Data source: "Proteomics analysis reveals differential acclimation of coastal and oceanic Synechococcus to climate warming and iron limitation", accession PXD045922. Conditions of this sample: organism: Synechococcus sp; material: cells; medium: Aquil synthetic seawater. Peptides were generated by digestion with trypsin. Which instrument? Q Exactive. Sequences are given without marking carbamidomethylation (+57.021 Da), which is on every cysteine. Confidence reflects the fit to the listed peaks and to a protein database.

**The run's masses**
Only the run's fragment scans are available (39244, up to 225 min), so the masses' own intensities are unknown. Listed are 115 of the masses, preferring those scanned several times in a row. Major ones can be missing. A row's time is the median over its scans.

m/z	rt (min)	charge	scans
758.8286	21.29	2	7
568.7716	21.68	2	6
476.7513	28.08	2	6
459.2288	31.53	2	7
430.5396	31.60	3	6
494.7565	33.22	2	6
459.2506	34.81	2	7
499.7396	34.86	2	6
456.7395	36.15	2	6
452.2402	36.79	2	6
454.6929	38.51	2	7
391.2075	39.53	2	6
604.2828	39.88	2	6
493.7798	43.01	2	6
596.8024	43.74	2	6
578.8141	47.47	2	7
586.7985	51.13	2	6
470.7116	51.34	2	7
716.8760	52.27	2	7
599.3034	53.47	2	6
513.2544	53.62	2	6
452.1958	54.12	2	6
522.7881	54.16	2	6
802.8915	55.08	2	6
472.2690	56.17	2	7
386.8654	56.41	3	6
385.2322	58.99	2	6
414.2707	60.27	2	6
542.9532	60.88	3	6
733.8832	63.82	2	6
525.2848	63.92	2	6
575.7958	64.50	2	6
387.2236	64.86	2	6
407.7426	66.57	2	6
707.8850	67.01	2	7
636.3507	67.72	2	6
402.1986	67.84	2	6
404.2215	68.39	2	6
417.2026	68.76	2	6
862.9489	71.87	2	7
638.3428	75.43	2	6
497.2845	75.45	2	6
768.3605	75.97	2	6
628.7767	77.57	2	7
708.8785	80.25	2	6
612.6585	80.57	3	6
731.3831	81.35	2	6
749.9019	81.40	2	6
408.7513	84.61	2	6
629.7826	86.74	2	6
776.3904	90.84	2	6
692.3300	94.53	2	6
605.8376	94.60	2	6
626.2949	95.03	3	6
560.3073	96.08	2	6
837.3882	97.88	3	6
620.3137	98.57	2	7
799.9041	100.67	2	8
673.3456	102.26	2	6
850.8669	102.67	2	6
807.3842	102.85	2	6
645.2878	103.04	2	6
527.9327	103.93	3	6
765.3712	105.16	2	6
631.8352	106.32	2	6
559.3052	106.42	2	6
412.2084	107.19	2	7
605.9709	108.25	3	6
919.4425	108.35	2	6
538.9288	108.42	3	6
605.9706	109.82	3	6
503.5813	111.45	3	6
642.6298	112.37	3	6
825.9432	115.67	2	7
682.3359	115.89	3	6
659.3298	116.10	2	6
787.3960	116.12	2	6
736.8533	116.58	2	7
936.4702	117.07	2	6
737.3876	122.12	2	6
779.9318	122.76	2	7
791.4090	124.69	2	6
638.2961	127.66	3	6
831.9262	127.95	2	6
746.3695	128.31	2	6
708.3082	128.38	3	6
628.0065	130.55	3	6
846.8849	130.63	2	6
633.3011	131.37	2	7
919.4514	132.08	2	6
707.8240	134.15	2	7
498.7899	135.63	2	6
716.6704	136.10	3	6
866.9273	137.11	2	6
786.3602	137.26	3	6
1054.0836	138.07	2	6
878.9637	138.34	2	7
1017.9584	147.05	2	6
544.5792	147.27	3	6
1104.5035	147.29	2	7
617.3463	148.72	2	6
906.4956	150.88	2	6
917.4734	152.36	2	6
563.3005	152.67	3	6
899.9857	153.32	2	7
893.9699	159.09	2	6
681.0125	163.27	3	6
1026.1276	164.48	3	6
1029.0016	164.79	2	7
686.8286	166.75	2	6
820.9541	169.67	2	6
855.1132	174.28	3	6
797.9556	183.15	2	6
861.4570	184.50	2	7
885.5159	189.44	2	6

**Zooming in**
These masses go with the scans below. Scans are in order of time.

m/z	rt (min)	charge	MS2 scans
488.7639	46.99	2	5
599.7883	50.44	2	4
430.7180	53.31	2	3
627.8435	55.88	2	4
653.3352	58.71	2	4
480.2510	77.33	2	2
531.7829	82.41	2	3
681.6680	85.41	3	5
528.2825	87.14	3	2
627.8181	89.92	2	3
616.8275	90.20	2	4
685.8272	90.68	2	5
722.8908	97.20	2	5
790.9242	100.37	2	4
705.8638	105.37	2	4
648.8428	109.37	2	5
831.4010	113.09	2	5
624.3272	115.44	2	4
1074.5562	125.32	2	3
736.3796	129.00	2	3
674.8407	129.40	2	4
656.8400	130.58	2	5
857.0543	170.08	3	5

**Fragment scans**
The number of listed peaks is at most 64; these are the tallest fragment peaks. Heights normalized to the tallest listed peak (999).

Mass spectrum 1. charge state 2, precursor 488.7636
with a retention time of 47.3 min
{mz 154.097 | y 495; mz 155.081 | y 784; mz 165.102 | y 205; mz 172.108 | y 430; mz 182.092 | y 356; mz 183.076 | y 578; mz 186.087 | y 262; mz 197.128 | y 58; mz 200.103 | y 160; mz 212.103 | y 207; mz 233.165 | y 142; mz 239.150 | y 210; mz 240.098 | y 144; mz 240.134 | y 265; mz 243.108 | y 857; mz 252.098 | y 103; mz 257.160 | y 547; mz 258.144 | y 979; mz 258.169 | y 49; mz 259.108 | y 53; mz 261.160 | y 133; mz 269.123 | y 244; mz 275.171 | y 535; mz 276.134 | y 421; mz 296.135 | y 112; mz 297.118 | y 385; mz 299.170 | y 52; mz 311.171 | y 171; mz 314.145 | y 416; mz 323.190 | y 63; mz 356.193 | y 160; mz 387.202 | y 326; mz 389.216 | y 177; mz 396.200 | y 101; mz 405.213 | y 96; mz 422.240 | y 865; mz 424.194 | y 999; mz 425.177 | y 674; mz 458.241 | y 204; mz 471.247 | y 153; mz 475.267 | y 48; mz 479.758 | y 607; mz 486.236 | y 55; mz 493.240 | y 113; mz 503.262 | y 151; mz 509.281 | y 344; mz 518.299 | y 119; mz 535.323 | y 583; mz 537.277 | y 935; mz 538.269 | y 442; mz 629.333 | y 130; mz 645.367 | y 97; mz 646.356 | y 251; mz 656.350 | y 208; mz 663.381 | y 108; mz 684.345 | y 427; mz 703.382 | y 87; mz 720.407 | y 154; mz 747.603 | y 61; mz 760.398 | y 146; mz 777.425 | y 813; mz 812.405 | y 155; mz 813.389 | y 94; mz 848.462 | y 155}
Top candidate: QAGGQLFQK
Match probability: 0.99
Identified fragments:
a2: 172.108
b2-H2O: 182.092
b2-NH3: 183.076
internal-GQ: 186.087
b2: 200.103
internal-LF-CO: 233.165
b3-NH3: 240.098
internal-GGQ: 243.108
y2-H2O: 257.160
y2-NH3: 258.144
internal-LF: 261.160
y2: 275.171
internal-FQ: 276.134
b4-H2O: 296.135
b4-NH3: 297.118
internal-GQL: 299.170
b4: 314.145
internal-GGQL: 356.193
y7(2+): 389.216
y3-NH3: 405.213
y3: 422.240
b5-H2O: 424.194
b5-NH3: 425.177
precursor-H2O(2+): 479.758
y4-NH3: 518.299
y4: 535.323
b6-H2O: 537.277
y5-NH3: 646.356
y5: 663.381
b7-H2O: 684.345
y6-NH3: 703.382
y6: 720.407
y7-NH3: 760.398
y7: 777.425
b8-H2O: 812.405
b8-NH3: 813.389
y8: 848.462

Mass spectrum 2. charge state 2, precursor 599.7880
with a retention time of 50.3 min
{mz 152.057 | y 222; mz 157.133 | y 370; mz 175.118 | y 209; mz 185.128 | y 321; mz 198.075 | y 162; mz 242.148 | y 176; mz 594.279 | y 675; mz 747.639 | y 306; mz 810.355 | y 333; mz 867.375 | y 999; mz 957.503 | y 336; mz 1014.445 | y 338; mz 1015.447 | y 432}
Top candidate: LAFGSESSTSGR
Match probability: 0.90
Identified fragments:
a2: 157.133
y1: 175.118
b2: 185.128
y6: 594.279
y8: 810.355
y9: 867.375
y10: 1014.445
y10 13C: 1015.447

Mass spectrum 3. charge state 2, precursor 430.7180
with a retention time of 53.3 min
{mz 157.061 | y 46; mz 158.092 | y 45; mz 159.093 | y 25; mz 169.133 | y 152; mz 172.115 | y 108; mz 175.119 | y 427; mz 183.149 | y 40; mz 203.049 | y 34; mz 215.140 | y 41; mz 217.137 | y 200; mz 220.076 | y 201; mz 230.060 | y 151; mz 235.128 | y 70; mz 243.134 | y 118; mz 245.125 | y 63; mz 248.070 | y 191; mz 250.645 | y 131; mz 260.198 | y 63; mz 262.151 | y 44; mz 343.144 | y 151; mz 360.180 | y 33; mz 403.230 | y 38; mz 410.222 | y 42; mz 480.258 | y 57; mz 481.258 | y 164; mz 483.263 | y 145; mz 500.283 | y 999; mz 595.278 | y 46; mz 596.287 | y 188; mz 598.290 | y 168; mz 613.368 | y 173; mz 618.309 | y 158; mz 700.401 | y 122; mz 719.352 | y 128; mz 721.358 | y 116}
Top candidate: CSLPLDR
Match probability: 0.99
Identified fragments:
y1-NH3: 158.092
y1: 175.119
a2: 220.076
b2-H2O: 230.060
b2: 248.070
y4(2+): 250.645
b3-H2O: 343.144
y3: 403.230
y4: 500.283
y5: 613.368
y6: 700.401

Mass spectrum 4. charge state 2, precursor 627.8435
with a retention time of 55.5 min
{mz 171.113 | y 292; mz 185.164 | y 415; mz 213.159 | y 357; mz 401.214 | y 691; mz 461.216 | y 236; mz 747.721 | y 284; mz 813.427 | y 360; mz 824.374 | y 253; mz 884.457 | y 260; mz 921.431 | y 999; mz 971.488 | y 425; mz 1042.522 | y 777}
Top candidate: VLASAGNLQPER
Match probability: 0.90
Identified fragments:
a2: 185.164
b2: 213.159
y3: 401.214
y7: 813.427
y8: 884.457
y9: 971.488
y10: 1042.522

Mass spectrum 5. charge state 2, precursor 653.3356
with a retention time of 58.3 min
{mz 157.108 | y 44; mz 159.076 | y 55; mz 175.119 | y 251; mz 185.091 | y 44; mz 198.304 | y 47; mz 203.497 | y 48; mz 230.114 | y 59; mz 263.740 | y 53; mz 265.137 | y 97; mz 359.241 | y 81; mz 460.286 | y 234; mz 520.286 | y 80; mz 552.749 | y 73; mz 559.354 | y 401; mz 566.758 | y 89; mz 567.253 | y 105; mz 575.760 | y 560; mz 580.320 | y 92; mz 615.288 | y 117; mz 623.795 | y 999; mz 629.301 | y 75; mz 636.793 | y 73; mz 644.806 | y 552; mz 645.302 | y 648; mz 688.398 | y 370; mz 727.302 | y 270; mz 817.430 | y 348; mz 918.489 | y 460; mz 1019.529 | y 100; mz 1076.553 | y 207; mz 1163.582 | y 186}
Top candidate: AASGTTEEVTALR
Match probability: 0.99
Identified fragments:
y1-H2O: 157.108
y1: 175.119
b3: 230.114
y3: 359.241
y4: 460.286
y5: 559.354
y6: 688.398
y7: 817.430
y8: 918.489
y9: 1019.529
y10: 1076.553
y11: 1163.582

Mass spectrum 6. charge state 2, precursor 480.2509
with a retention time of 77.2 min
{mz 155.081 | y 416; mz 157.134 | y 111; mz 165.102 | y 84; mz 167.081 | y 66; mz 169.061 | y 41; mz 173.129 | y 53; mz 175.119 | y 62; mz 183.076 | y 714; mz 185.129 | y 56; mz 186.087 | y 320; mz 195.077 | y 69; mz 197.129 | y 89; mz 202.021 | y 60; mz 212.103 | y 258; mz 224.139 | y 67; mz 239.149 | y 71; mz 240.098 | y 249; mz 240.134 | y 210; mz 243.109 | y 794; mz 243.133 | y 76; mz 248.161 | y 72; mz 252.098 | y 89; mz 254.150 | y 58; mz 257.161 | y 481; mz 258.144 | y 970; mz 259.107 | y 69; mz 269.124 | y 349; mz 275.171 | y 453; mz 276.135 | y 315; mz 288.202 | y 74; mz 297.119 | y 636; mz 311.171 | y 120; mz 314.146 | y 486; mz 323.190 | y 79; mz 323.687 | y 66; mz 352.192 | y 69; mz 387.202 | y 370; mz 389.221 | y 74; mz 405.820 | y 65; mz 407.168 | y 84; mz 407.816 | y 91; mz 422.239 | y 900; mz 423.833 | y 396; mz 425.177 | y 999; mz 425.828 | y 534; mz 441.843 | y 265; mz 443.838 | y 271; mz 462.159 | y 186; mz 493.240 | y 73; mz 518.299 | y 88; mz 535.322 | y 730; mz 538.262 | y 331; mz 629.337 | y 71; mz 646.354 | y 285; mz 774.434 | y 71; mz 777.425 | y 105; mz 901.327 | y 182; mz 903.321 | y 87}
Against scan 1, this peptide measures about 17.03 Da lighter. The peaks in common include that scan's y2, y3, y4 and y7. Shifted by that mass: scan 1's b2 to 183.076, b4 to 297.119.
Top candidate: [Gln->pyro-Glu]-QAGGQLFQK
Match probability: 0.99
Identified fragments:
a2: 155.081
b2: 183.076
internal-GQ: 186.087
a3: 212.103
b3: 240.098
internal-GGQ: 243.109
y2-H2O: 257.161
y2-NH3: 258.144
a4: 269.124
y2: 275.171
internal-FQ: 276.135
b4: 297.119
internal-AGGQ: 314.146
y6-NH3(2+): 352.192
internal-QLF: 389.221
b5-H2O: 407.168
y3: 422.239
b5: 425.177
y4-NH3: 518.299
y4: 535.322
b6: 538.262
y5-NH3: 646.354
y7: 777.425

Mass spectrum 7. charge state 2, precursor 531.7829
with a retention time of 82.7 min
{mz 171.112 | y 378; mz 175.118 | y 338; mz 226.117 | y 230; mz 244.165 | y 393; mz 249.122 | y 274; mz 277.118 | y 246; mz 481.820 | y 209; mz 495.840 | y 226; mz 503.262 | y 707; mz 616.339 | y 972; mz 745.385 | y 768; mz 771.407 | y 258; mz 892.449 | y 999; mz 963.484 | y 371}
Top candidate: VAFEIAQER
Match probability: 0.99
Identified fragments:
b2: 171.112
y1: 175.118
internal-FE-CO: 249.122
internal-FE: 277.118
y5: 616.339
y6: 745.385
y7: 892.449
y8: 963.484

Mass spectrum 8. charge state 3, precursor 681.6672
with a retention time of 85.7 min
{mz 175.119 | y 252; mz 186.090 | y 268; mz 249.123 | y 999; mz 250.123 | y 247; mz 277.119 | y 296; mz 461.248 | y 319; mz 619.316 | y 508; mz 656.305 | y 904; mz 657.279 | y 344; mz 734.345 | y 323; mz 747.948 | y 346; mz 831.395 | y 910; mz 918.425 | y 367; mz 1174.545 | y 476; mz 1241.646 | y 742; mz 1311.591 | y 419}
Top candidate: FETLQLHAGQSPDSATNAR
Match probability: 0.99
Identified fragments:
y1: 175.119
a2: 249.123
b2: 277.119
y4: 461.248
y13(2+): 656.305
y7: 734.345
y8: 831.395
y9: 918.425
y12: 1174.545
y13: 1311.591

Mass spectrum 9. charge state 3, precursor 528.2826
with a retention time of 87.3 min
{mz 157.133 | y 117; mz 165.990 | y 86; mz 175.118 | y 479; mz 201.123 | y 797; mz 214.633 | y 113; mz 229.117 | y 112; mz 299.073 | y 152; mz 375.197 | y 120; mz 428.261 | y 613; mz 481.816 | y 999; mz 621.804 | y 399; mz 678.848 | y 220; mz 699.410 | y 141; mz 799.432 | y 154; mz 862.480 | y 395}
Top candidate: IAGVNHEYATVPGVR
Match probability: 0.90
Identified fragments:
a2: 157.133
y1: 175.118
internal-TV: 201.123
y4(2+): 214.633
y4: 428.261
y11(2+): 621.804
y7: 699.410
y8: 862.480

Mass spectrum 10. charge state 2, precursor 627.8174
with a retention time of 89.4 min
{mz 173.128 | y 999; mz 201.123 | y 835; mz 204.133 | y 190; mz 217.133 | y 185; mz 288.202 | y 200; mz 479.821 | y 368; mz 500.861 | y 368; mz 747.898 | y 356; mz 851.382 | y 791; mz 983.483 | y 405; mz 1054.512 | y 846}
Top candidate: SLASLNAGDLSGK plus a sodium ion in place of a proton (+21.982 Da), site not determined
Match probability: 0.40
Identified fragments:
a2: 173.128
b2: 201.123
y2: 204.133
b9: 851.382
y10: 983.483
y11: 1054.512

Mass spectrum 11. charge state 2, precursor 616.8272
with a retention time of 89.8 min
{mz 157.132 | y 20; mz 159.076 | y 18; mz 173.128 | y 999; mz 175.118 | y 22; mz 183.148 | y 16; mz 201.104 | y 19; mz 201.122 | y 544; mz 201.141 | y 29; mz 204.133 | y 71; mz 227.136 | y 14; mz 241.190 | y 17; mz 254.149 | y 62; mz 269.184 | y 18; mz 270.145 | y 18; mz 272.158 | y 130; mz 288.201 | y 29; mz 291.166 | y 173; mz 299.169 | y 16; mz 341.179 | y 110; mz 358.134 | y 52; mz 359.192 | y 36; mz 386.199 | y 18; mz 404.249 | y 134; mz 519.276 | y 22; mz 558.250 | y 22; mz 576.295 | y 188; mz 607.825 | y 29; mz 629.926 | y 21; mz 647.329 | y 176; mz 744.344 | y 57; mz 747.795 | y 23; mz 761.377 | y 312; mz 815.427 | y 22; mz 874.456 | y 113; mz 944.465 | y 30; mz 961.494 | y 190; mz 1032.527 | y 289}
Top candidate: SLASLNAGDLSGK
Match probability: 0.99
Identified fragments:
internal-AS: 159.076
a2: 173.128
b2: 201.122
y2: 204.133
b3-H2O: 254.149
b3: 272.158
y3: 291.166
internal-LNA: 299.169
b4-H2O: 341.179
internal-NAGD: 358.134
b4: 359.192
internal-ASLN: 386.199
y4: 404.249
y5: 519.276
y6: 576.295
precursor-H2O(2+): 607.825
y7: 647.329
y8-NH3: 744.344
y8: 761.377
y9: 874.456
y10-NH3: 944.465
y10: 961.494
y11: 1032.527

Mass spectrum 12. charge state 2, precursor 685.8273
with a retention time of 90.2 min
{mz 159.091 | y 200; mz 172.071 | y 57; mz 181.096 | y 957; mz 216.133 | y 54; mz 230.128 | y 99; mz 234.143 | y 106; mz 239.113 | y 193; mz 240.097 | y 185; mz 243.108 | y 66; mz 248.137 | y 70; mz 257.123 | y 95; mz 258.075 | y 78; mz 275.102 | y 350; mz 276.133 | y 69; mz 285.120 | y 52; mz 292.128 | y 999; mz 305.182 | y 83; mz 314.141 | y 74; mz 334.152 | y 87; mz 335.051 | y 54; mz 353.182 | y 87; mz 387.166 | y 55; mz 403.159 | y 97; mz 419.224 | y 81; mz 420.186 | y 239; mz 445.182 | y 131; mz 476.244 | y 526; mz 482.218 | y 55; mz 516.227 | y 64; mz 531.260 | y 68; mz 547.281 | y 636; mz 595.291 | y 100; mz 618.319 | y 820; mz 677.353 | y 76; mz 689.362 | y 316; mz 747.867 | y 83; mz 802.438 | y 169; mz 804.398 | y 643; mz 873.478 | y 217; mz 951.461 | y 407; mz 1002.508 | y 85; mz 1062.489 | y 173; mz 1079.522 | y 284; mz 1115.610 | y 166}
Top candidate: YQQFWAAGNASK
Match probability: 0.99
Identified fragments:
immonium W: 159.091
internal-GN: 172.071
y2-H2O: 216.133
y2: 234.143
internal-AGN: 243.108
internal-QF-CO: 248.137
internal-QQ: 257.123
b2-NH3: 275.102
internal-QF: 276.133
b2: 292.128
y3: 305.182
internal-FW: 334.152
b3-NH3: 403.159
y4: 419.224
b3: 420.186
y5: 476.244
y10-H2O(2+): 531.260
y6: 547.281
y11-H2O(2+): 595.291
y7: 618.319
y8: 804.398
y9: 951.461
y10-NH3: 1062.489
y10: 1079.522

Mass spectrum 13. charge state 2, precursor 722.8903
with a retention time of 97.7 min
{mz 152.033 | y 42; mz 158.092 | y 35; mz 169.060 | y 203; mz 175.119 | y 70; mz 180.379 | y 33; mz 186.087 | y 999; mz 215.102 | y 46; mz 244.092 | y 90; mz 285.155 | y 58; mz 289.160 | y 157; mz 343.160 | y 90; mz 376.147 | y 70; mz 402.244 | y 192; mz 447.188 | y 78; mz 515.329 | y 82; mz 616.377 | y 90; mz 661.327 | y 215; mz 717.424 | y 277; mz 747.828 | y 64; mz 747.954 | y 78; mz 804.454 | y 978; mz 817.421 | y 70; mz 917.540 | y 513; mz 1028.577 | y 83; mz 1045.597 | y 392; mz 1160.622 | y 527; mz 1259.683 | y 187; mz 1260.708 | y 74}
Top candidate: GQVDQLSTTIINR
Match probability: 0.99
Identified fragments:
a2: 158.092
b2-NH3: 169.060
y1: 175.119
b2: 186.087
internal-VD: 215.102
internal-DQ: 244.092
b3: 285.155
y2: 289.160
internal-QVD: 343.160
y3: 402.244
y4: 515.329
y5: 616.377
y6: 717.424
y7: 804.454
y8: 917.540
y9-NH3: 1028.577
y9: 1045.597
y10: 1160.622
y11: 1259.683

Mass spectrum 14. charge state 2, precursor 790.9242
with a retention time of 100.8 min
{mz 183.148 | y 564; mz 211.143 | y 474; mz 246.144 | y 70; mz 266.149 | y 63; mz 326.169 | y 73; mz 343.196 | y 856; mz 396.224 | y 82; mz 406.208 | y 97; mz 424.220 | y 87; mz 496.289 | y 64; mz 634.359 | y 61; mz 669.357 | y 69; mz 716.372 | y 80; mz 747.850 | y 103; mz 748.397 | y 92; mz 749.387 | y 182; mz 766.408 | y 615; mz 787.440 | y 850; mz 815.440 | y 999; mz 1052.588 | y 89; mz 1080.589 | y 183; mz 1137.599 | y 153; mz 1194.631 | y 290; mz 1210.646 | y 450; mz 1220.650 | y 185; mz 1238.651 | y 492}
Top candidate: RLPEGYVPPAGTPLN
Match probability: 0.99
Identified fragments:
internal-LP-CO: 183.148
internal-LP: 211.143
y2: 246.144
internal-PPA: 266.149
y3-NH3: 326.169
y3: 343.196
internal-PPAGT: 424.220
b4: 496.289
y7: 669.357
b6: 716.372
y8-H2O: 748.397
y8-NH3: 749.387
y8: 766.408
a7: 787.440
b7: 815.440
a10: 1052.588
b10: 1080.589
b11: 1137.599
b12-H2O: 1220.650
b12: 1238.651

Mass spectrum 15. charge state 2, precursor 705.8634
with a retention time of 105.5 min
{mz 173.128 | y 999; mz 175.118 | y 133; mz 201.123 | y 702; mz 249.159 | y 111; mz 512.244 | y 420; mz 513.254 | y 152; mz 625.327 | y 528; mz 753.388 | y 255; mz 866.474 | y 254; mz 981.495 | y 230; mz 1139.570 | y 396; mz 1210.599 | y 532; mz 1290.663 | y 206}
Top candidate: SLAGTDLQISSYR
Match probability: 0.99
Identified fragments:
a2: 173.128
y1: 175.118
b2: 201.123
y4: 512.244
y5: 625.327
y6: 753.388
y7: 866.474
y8: 981.495
y10: 1139.570
y11: 1210.599

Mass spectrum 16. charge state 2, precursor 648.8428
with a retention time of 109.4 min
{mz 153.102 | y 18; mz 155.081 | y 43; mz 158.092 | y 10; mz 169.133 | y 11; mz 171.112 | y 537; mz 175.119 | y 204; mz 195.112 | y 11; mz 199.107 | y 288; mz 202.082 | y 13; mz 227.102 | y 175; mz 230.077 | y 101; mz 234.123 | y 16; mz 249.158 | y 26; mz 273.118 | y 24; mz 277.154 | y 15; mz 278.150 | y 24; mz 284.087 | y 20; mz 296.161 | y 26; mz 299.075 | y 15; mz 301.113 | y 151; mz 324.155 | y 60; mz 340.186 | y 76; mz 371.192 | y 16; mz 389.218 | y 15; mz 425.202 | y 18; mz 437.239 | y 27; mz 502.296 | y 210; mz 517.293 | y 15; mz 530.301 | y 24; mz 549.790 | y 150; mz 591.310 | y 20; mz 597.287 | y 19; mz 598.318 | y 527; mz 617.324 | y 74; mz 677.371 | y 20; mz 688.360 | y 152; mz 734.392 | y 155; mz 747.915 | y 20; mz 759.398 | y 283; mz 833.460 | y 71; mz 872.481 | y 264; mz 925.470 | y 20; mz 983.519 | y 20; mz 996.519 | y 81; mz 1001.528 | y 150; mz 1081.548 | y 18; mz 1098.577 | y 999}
Top candidate: TPPELAADIVDR
Match probability: 0.99
Identified fragments:
y1-NH3: 158.092
a2: 171.112
y1: 175.119
internal-PP: 195.112
b2: 199.107
internal-PE: 227.102
y2-NH3: 273.118
b3-H2O: 278.150
b3: 296.161
internal-PPE: 324.155
internal-PEL: 340.186
internal-LAAD: 371.192
b4: 425.202
internal-PPEL: 437.239
y4: 502.296
y10(2+): 549.790
b6-H2O: 591.310
internal-PELAAD: 597.287
y11(2+): 598.318
y5: 617.324
y6: 688.360
y7: 759.398
y8: 872.481
y9-H2O: 983.519
y9: 1001.528
y10-NH3: 1081.548
y10: 1098.577

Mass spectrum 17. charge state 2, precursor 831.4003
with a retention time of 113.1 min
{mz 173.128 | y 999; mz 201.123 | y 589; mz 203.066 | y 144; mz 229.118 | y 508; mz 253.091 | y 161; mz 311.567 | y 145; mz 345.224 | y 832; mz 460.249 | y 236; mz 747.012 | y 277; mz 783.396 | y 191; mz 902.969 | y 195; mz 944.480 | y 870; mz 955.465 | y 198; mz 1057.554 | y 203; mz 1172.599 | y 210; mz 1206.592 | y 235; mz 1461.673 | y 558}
Top candidate: SLSDSDINEQIDGLR
Match probability: 0.90
Identified fragments:
a2: 173.128
b2: 201.123
internal-SD: 203.066
internal-DI: 229.118
y3: 345.224
y4: 460.249
y8: 944.480
y9: 1057.554
y10: 1172.599
y13: 1461.673

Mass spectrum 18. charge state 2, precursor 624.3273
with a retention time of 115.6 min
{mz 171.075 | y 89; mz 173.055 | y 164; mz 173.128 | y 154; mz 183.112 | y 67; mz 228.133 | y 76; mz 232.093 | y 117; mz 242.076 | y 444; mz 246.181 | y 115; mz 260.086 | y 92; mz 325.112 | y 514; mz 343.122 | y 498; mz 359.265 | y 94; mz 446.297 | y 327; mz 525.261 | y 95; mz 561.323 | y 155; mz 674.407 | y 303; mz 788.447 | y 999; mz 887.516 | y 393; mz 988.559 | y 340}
Top candidate: DGSTVNLDSLVK
Match probability: 0.99
Identified fragments:
b2: 173.055
internal-NL: 228.133
a3: 232.093
b3-H2O: 242.076
y2: 246.181
b3: 260.086
b4-H2O: 343.122
y3: 359.265
y4: 446.297
y5: 561.323
y6: 674.407
y7: 788.447
y8: 887.516
y9: 988.559

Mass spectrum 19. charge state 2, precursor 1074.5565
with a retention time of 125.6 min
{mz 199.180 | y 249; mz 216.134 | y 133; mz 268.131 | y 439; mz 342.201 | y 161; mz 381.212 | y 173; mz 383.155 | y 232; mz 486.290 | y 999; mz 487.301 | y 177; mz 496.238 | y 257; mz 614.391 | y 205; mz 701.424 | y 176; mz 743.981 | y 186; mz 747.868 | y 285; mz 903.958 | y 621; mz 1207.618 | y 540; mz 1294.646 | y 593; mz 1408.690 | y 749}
Top candidate: no confident match

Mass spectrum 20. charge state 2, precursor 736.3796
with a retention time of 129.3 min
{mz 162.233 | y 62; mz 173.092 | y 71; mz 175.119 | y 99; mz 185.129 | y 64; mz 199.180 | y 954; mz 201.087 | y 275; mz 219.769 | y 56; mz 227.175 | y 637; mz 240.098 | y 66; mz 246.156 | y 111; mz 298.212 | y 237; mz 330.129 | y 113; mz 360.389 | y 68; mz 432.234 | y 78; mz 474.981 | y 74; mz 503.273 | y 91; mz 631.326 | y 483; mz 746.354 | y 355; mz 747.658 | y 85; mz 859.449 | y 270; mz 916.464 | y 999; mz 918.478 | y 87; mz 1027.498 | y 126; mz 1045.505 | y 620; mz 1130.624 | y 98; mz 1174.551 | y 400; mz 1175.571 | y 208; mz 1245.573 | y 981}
Top candidate: LLAEEGLDQAWAR
Match probability: 0.99
Identified fragments:
internal-AE-CO: 173.092
y1: 175.119
internal-LA: 185.129
a2: 199.180
internal-AE: 201.087
b2: 227.175
y2: 246.156
b3: 298.212
internal-AEE: 330.129
y3: 432.234
y4: 503.273
y5: 631.326
y6: 746.354
y7: 859.449
y8: 916.464
y9-H2O: 1027.498
y9: 1045.505
y10: 1174.551
y11: 1245.573

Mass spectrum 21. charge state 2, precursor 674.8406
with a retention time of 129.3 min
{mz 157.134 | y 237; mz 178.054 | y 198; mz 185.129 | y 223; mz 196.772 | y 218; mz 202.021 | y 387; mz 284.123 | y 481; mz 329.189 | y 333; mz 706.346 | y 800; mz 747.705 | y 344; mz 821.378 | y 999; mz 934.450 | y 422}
Top candidate: ETALLDFETPGR
Match probability: 0.90
Identified fragments:
internal-AL-CO: 157.134
internal-AL: 185.129
b3-H2O: 284.123
y3: 329.189
y6: 706.346
y7: 821.378
y8: 934.450

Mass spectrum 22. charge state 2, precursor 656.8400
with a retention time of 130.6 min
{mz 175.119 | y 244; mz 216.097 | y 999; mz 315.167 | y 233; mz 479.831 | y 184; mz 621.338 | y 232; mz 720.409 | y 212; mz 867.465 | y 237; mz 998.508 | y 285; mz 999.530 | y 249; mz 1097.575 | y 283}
Top candidate: TNVMFVPYVSR
Match probability: 0.99
Identified fragments:
y1: 175.119
b2: 216.097
b3: 315.167
y5: 621.338
y6: 720.409
y7: 867.465
y8: 998.508
y9: 1097.575

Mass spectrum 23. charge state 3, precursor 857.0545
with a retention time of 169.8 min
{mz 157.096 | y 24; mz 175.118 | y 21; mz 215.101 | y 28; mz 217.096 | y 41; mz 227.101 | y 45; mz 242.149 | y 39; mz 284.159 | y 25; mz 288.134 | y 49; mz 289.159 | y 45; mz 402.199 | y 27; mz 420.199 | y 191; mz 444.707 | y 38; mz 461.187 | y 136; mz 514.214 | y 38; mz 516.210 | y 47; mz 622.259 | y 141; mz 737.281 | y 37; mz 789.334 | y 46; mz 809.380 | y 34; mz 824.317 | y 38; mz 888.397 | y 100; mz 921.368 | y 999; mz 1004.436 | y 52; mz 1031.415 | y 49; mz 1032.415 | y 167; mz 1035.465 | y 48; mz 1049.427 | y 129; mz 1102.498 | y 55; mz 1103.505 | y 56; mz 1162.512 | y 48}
Top candidate: VDPETGEFAGVFSAIQPSDSDMGGR
Match probability: 0.90
Identified fragments:
internal-GV: 157.096
y1: 175.118
b2: 215.101
internal-PE: 227.101
internal-IQ: 242.149
a3: 284.159
y3: 289.159
y4: 420.199
y9(2+): 461.187
internal-PETGE: 514.214
y10-H2O(2+): 516.210
y6: 622.259
y7: 737.281
y8: 824.317
y9: 921.368
y10-H2O: 1031.415
y10: 1049.427
b11: 1102.498
b11 13C: 1103.505
y11: 1162.512

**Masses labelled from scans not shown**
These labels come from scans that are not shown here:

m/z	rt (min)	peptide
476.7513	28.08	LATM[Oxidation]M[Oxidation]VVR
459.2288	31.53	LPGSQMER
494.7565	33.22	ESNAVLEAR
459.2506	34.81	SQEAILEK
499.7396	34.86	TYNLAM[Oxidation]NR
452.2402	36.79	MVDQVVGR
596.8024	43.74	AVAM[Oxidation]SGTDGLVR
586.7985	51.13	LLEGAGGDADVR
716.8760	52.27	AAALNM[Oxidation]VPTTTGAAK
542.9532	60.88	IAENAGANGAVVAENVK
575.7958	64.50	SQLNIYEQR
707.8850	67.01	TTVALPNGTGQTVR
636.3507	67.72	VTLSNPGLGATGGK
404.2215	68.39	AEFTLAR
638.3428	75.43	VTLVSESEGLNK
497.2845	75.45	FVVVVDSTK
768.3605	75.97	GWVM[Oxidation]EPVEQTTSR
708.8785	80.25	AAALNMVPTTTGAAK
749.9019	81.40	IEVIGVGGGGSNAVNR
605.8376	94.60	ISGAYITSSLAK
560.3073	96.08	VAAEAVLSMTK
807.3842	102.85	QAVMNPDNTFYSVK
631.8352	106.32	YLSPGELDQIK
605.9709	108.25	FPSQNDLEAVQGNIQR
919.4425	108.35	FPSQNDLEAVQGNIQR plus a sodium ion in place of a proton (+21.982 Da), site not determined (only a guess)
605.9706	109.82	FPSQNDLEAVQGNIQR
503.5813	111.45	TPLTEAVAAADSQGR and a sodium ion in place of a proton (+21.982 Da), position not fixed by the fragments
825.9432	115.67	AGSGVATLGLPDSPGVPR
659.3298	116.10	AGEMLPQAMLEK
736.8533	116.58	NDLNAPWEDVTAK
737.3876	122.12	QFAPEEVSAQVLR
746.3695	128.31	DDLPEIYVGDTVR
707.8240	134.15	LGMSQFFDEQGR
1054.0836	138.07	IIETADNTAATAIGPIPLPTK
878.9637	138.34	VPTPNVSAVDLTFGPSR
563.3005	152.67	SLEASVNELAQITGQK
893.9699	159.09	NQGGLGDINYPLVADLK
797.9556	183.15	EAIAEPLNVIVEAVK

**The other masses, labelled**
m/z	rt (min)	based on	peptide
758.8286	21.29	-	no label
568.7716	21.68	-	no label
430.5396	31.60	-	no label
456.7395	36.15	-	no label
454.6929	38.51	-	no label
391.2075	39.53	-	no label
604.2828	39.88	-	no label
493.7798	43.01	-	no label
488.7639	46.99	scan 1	QAGGQLFQK
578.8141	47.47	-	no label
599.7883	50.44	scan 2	LAFGSESSTSGR
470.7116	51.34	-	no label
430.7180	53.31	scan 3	CSLPLDR
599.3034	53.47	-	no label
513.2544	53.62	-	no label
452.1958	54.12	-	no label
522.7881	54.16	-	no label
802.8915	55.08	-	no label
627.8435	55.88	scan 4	VLASAGNLQPER
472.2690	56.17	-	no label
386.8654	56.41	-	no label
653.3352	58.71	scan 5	AASGTTEEVTALR
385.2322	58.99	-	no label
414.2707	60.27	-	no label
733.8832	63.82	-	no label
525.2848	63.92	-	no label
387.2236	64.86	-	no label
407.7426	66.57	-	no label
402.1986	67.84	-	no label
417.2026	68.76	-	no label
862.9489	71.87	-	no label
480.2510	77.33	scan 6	[Gln->pyro-Glu]-QAGGQLFQK
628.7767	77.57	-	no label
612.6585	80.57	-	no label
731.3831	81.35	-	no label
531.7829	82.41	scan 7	VAFEIAQER
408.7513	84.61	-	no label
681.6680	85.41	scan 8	FETLQLHAGQSPDSATNAR
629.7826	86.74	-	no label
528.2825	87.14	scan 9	IAGVNHEYATVPGVR
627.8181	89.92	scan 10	SLASLNAGDLSGK + a sodium ion in place of a proton (+21.982 Da) (site open) (only a guess)
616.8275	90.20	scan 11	SLASLNAGDLSGK
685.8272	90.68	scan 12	YQQFWAAGNASK
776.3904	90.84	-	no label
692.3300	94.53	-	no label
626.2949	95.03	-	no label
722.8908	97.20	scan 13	GQVDQLSTTIINR
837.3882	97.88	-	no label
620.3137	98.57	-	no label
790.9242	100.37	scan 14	RLPEGYVPPAGTPLN
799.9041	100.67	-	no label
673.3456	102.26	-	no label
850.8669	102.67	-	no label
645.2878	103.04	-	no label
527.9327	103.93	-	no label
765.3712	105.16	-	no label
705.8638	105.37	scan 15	SLAGTDLQISSYR
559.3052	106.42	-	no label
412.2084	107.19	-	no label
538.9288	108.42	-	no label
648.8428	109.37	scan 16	TPPELAADIVDR
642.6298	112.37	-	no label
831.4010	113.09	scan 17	SLSDSDINEQIDGLR
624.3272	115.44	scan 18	DGSTVNLDSLVK
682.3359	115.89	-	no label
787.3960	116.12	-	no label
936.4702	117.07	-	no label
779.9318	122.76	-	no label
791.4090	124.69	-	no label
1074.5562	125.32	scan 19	no label
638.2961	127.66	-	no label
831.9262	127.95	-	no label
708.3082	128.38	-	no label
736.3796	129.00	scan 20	LLAEEGLDQAWAR
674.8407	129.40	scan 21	ETALLDFETPGR
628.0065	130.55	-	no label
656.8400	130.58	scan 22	TNVMFVPYVSR
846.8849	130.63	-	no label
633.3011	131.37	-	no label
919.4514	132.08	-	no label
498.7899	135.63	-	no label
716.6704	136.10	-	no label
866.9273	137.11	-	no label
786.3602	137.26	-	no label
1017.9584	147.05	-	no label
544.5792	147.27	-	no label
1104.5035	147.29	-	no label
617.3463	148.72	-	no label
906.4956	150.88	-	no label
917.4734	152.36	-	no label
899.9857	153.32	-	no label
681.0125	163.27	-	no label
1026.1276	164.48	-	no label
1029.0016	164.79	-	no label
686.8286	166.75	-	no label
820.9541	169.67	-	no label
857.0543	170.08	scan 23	VDPETGEFAGVFSAIQPSDSDMGGR
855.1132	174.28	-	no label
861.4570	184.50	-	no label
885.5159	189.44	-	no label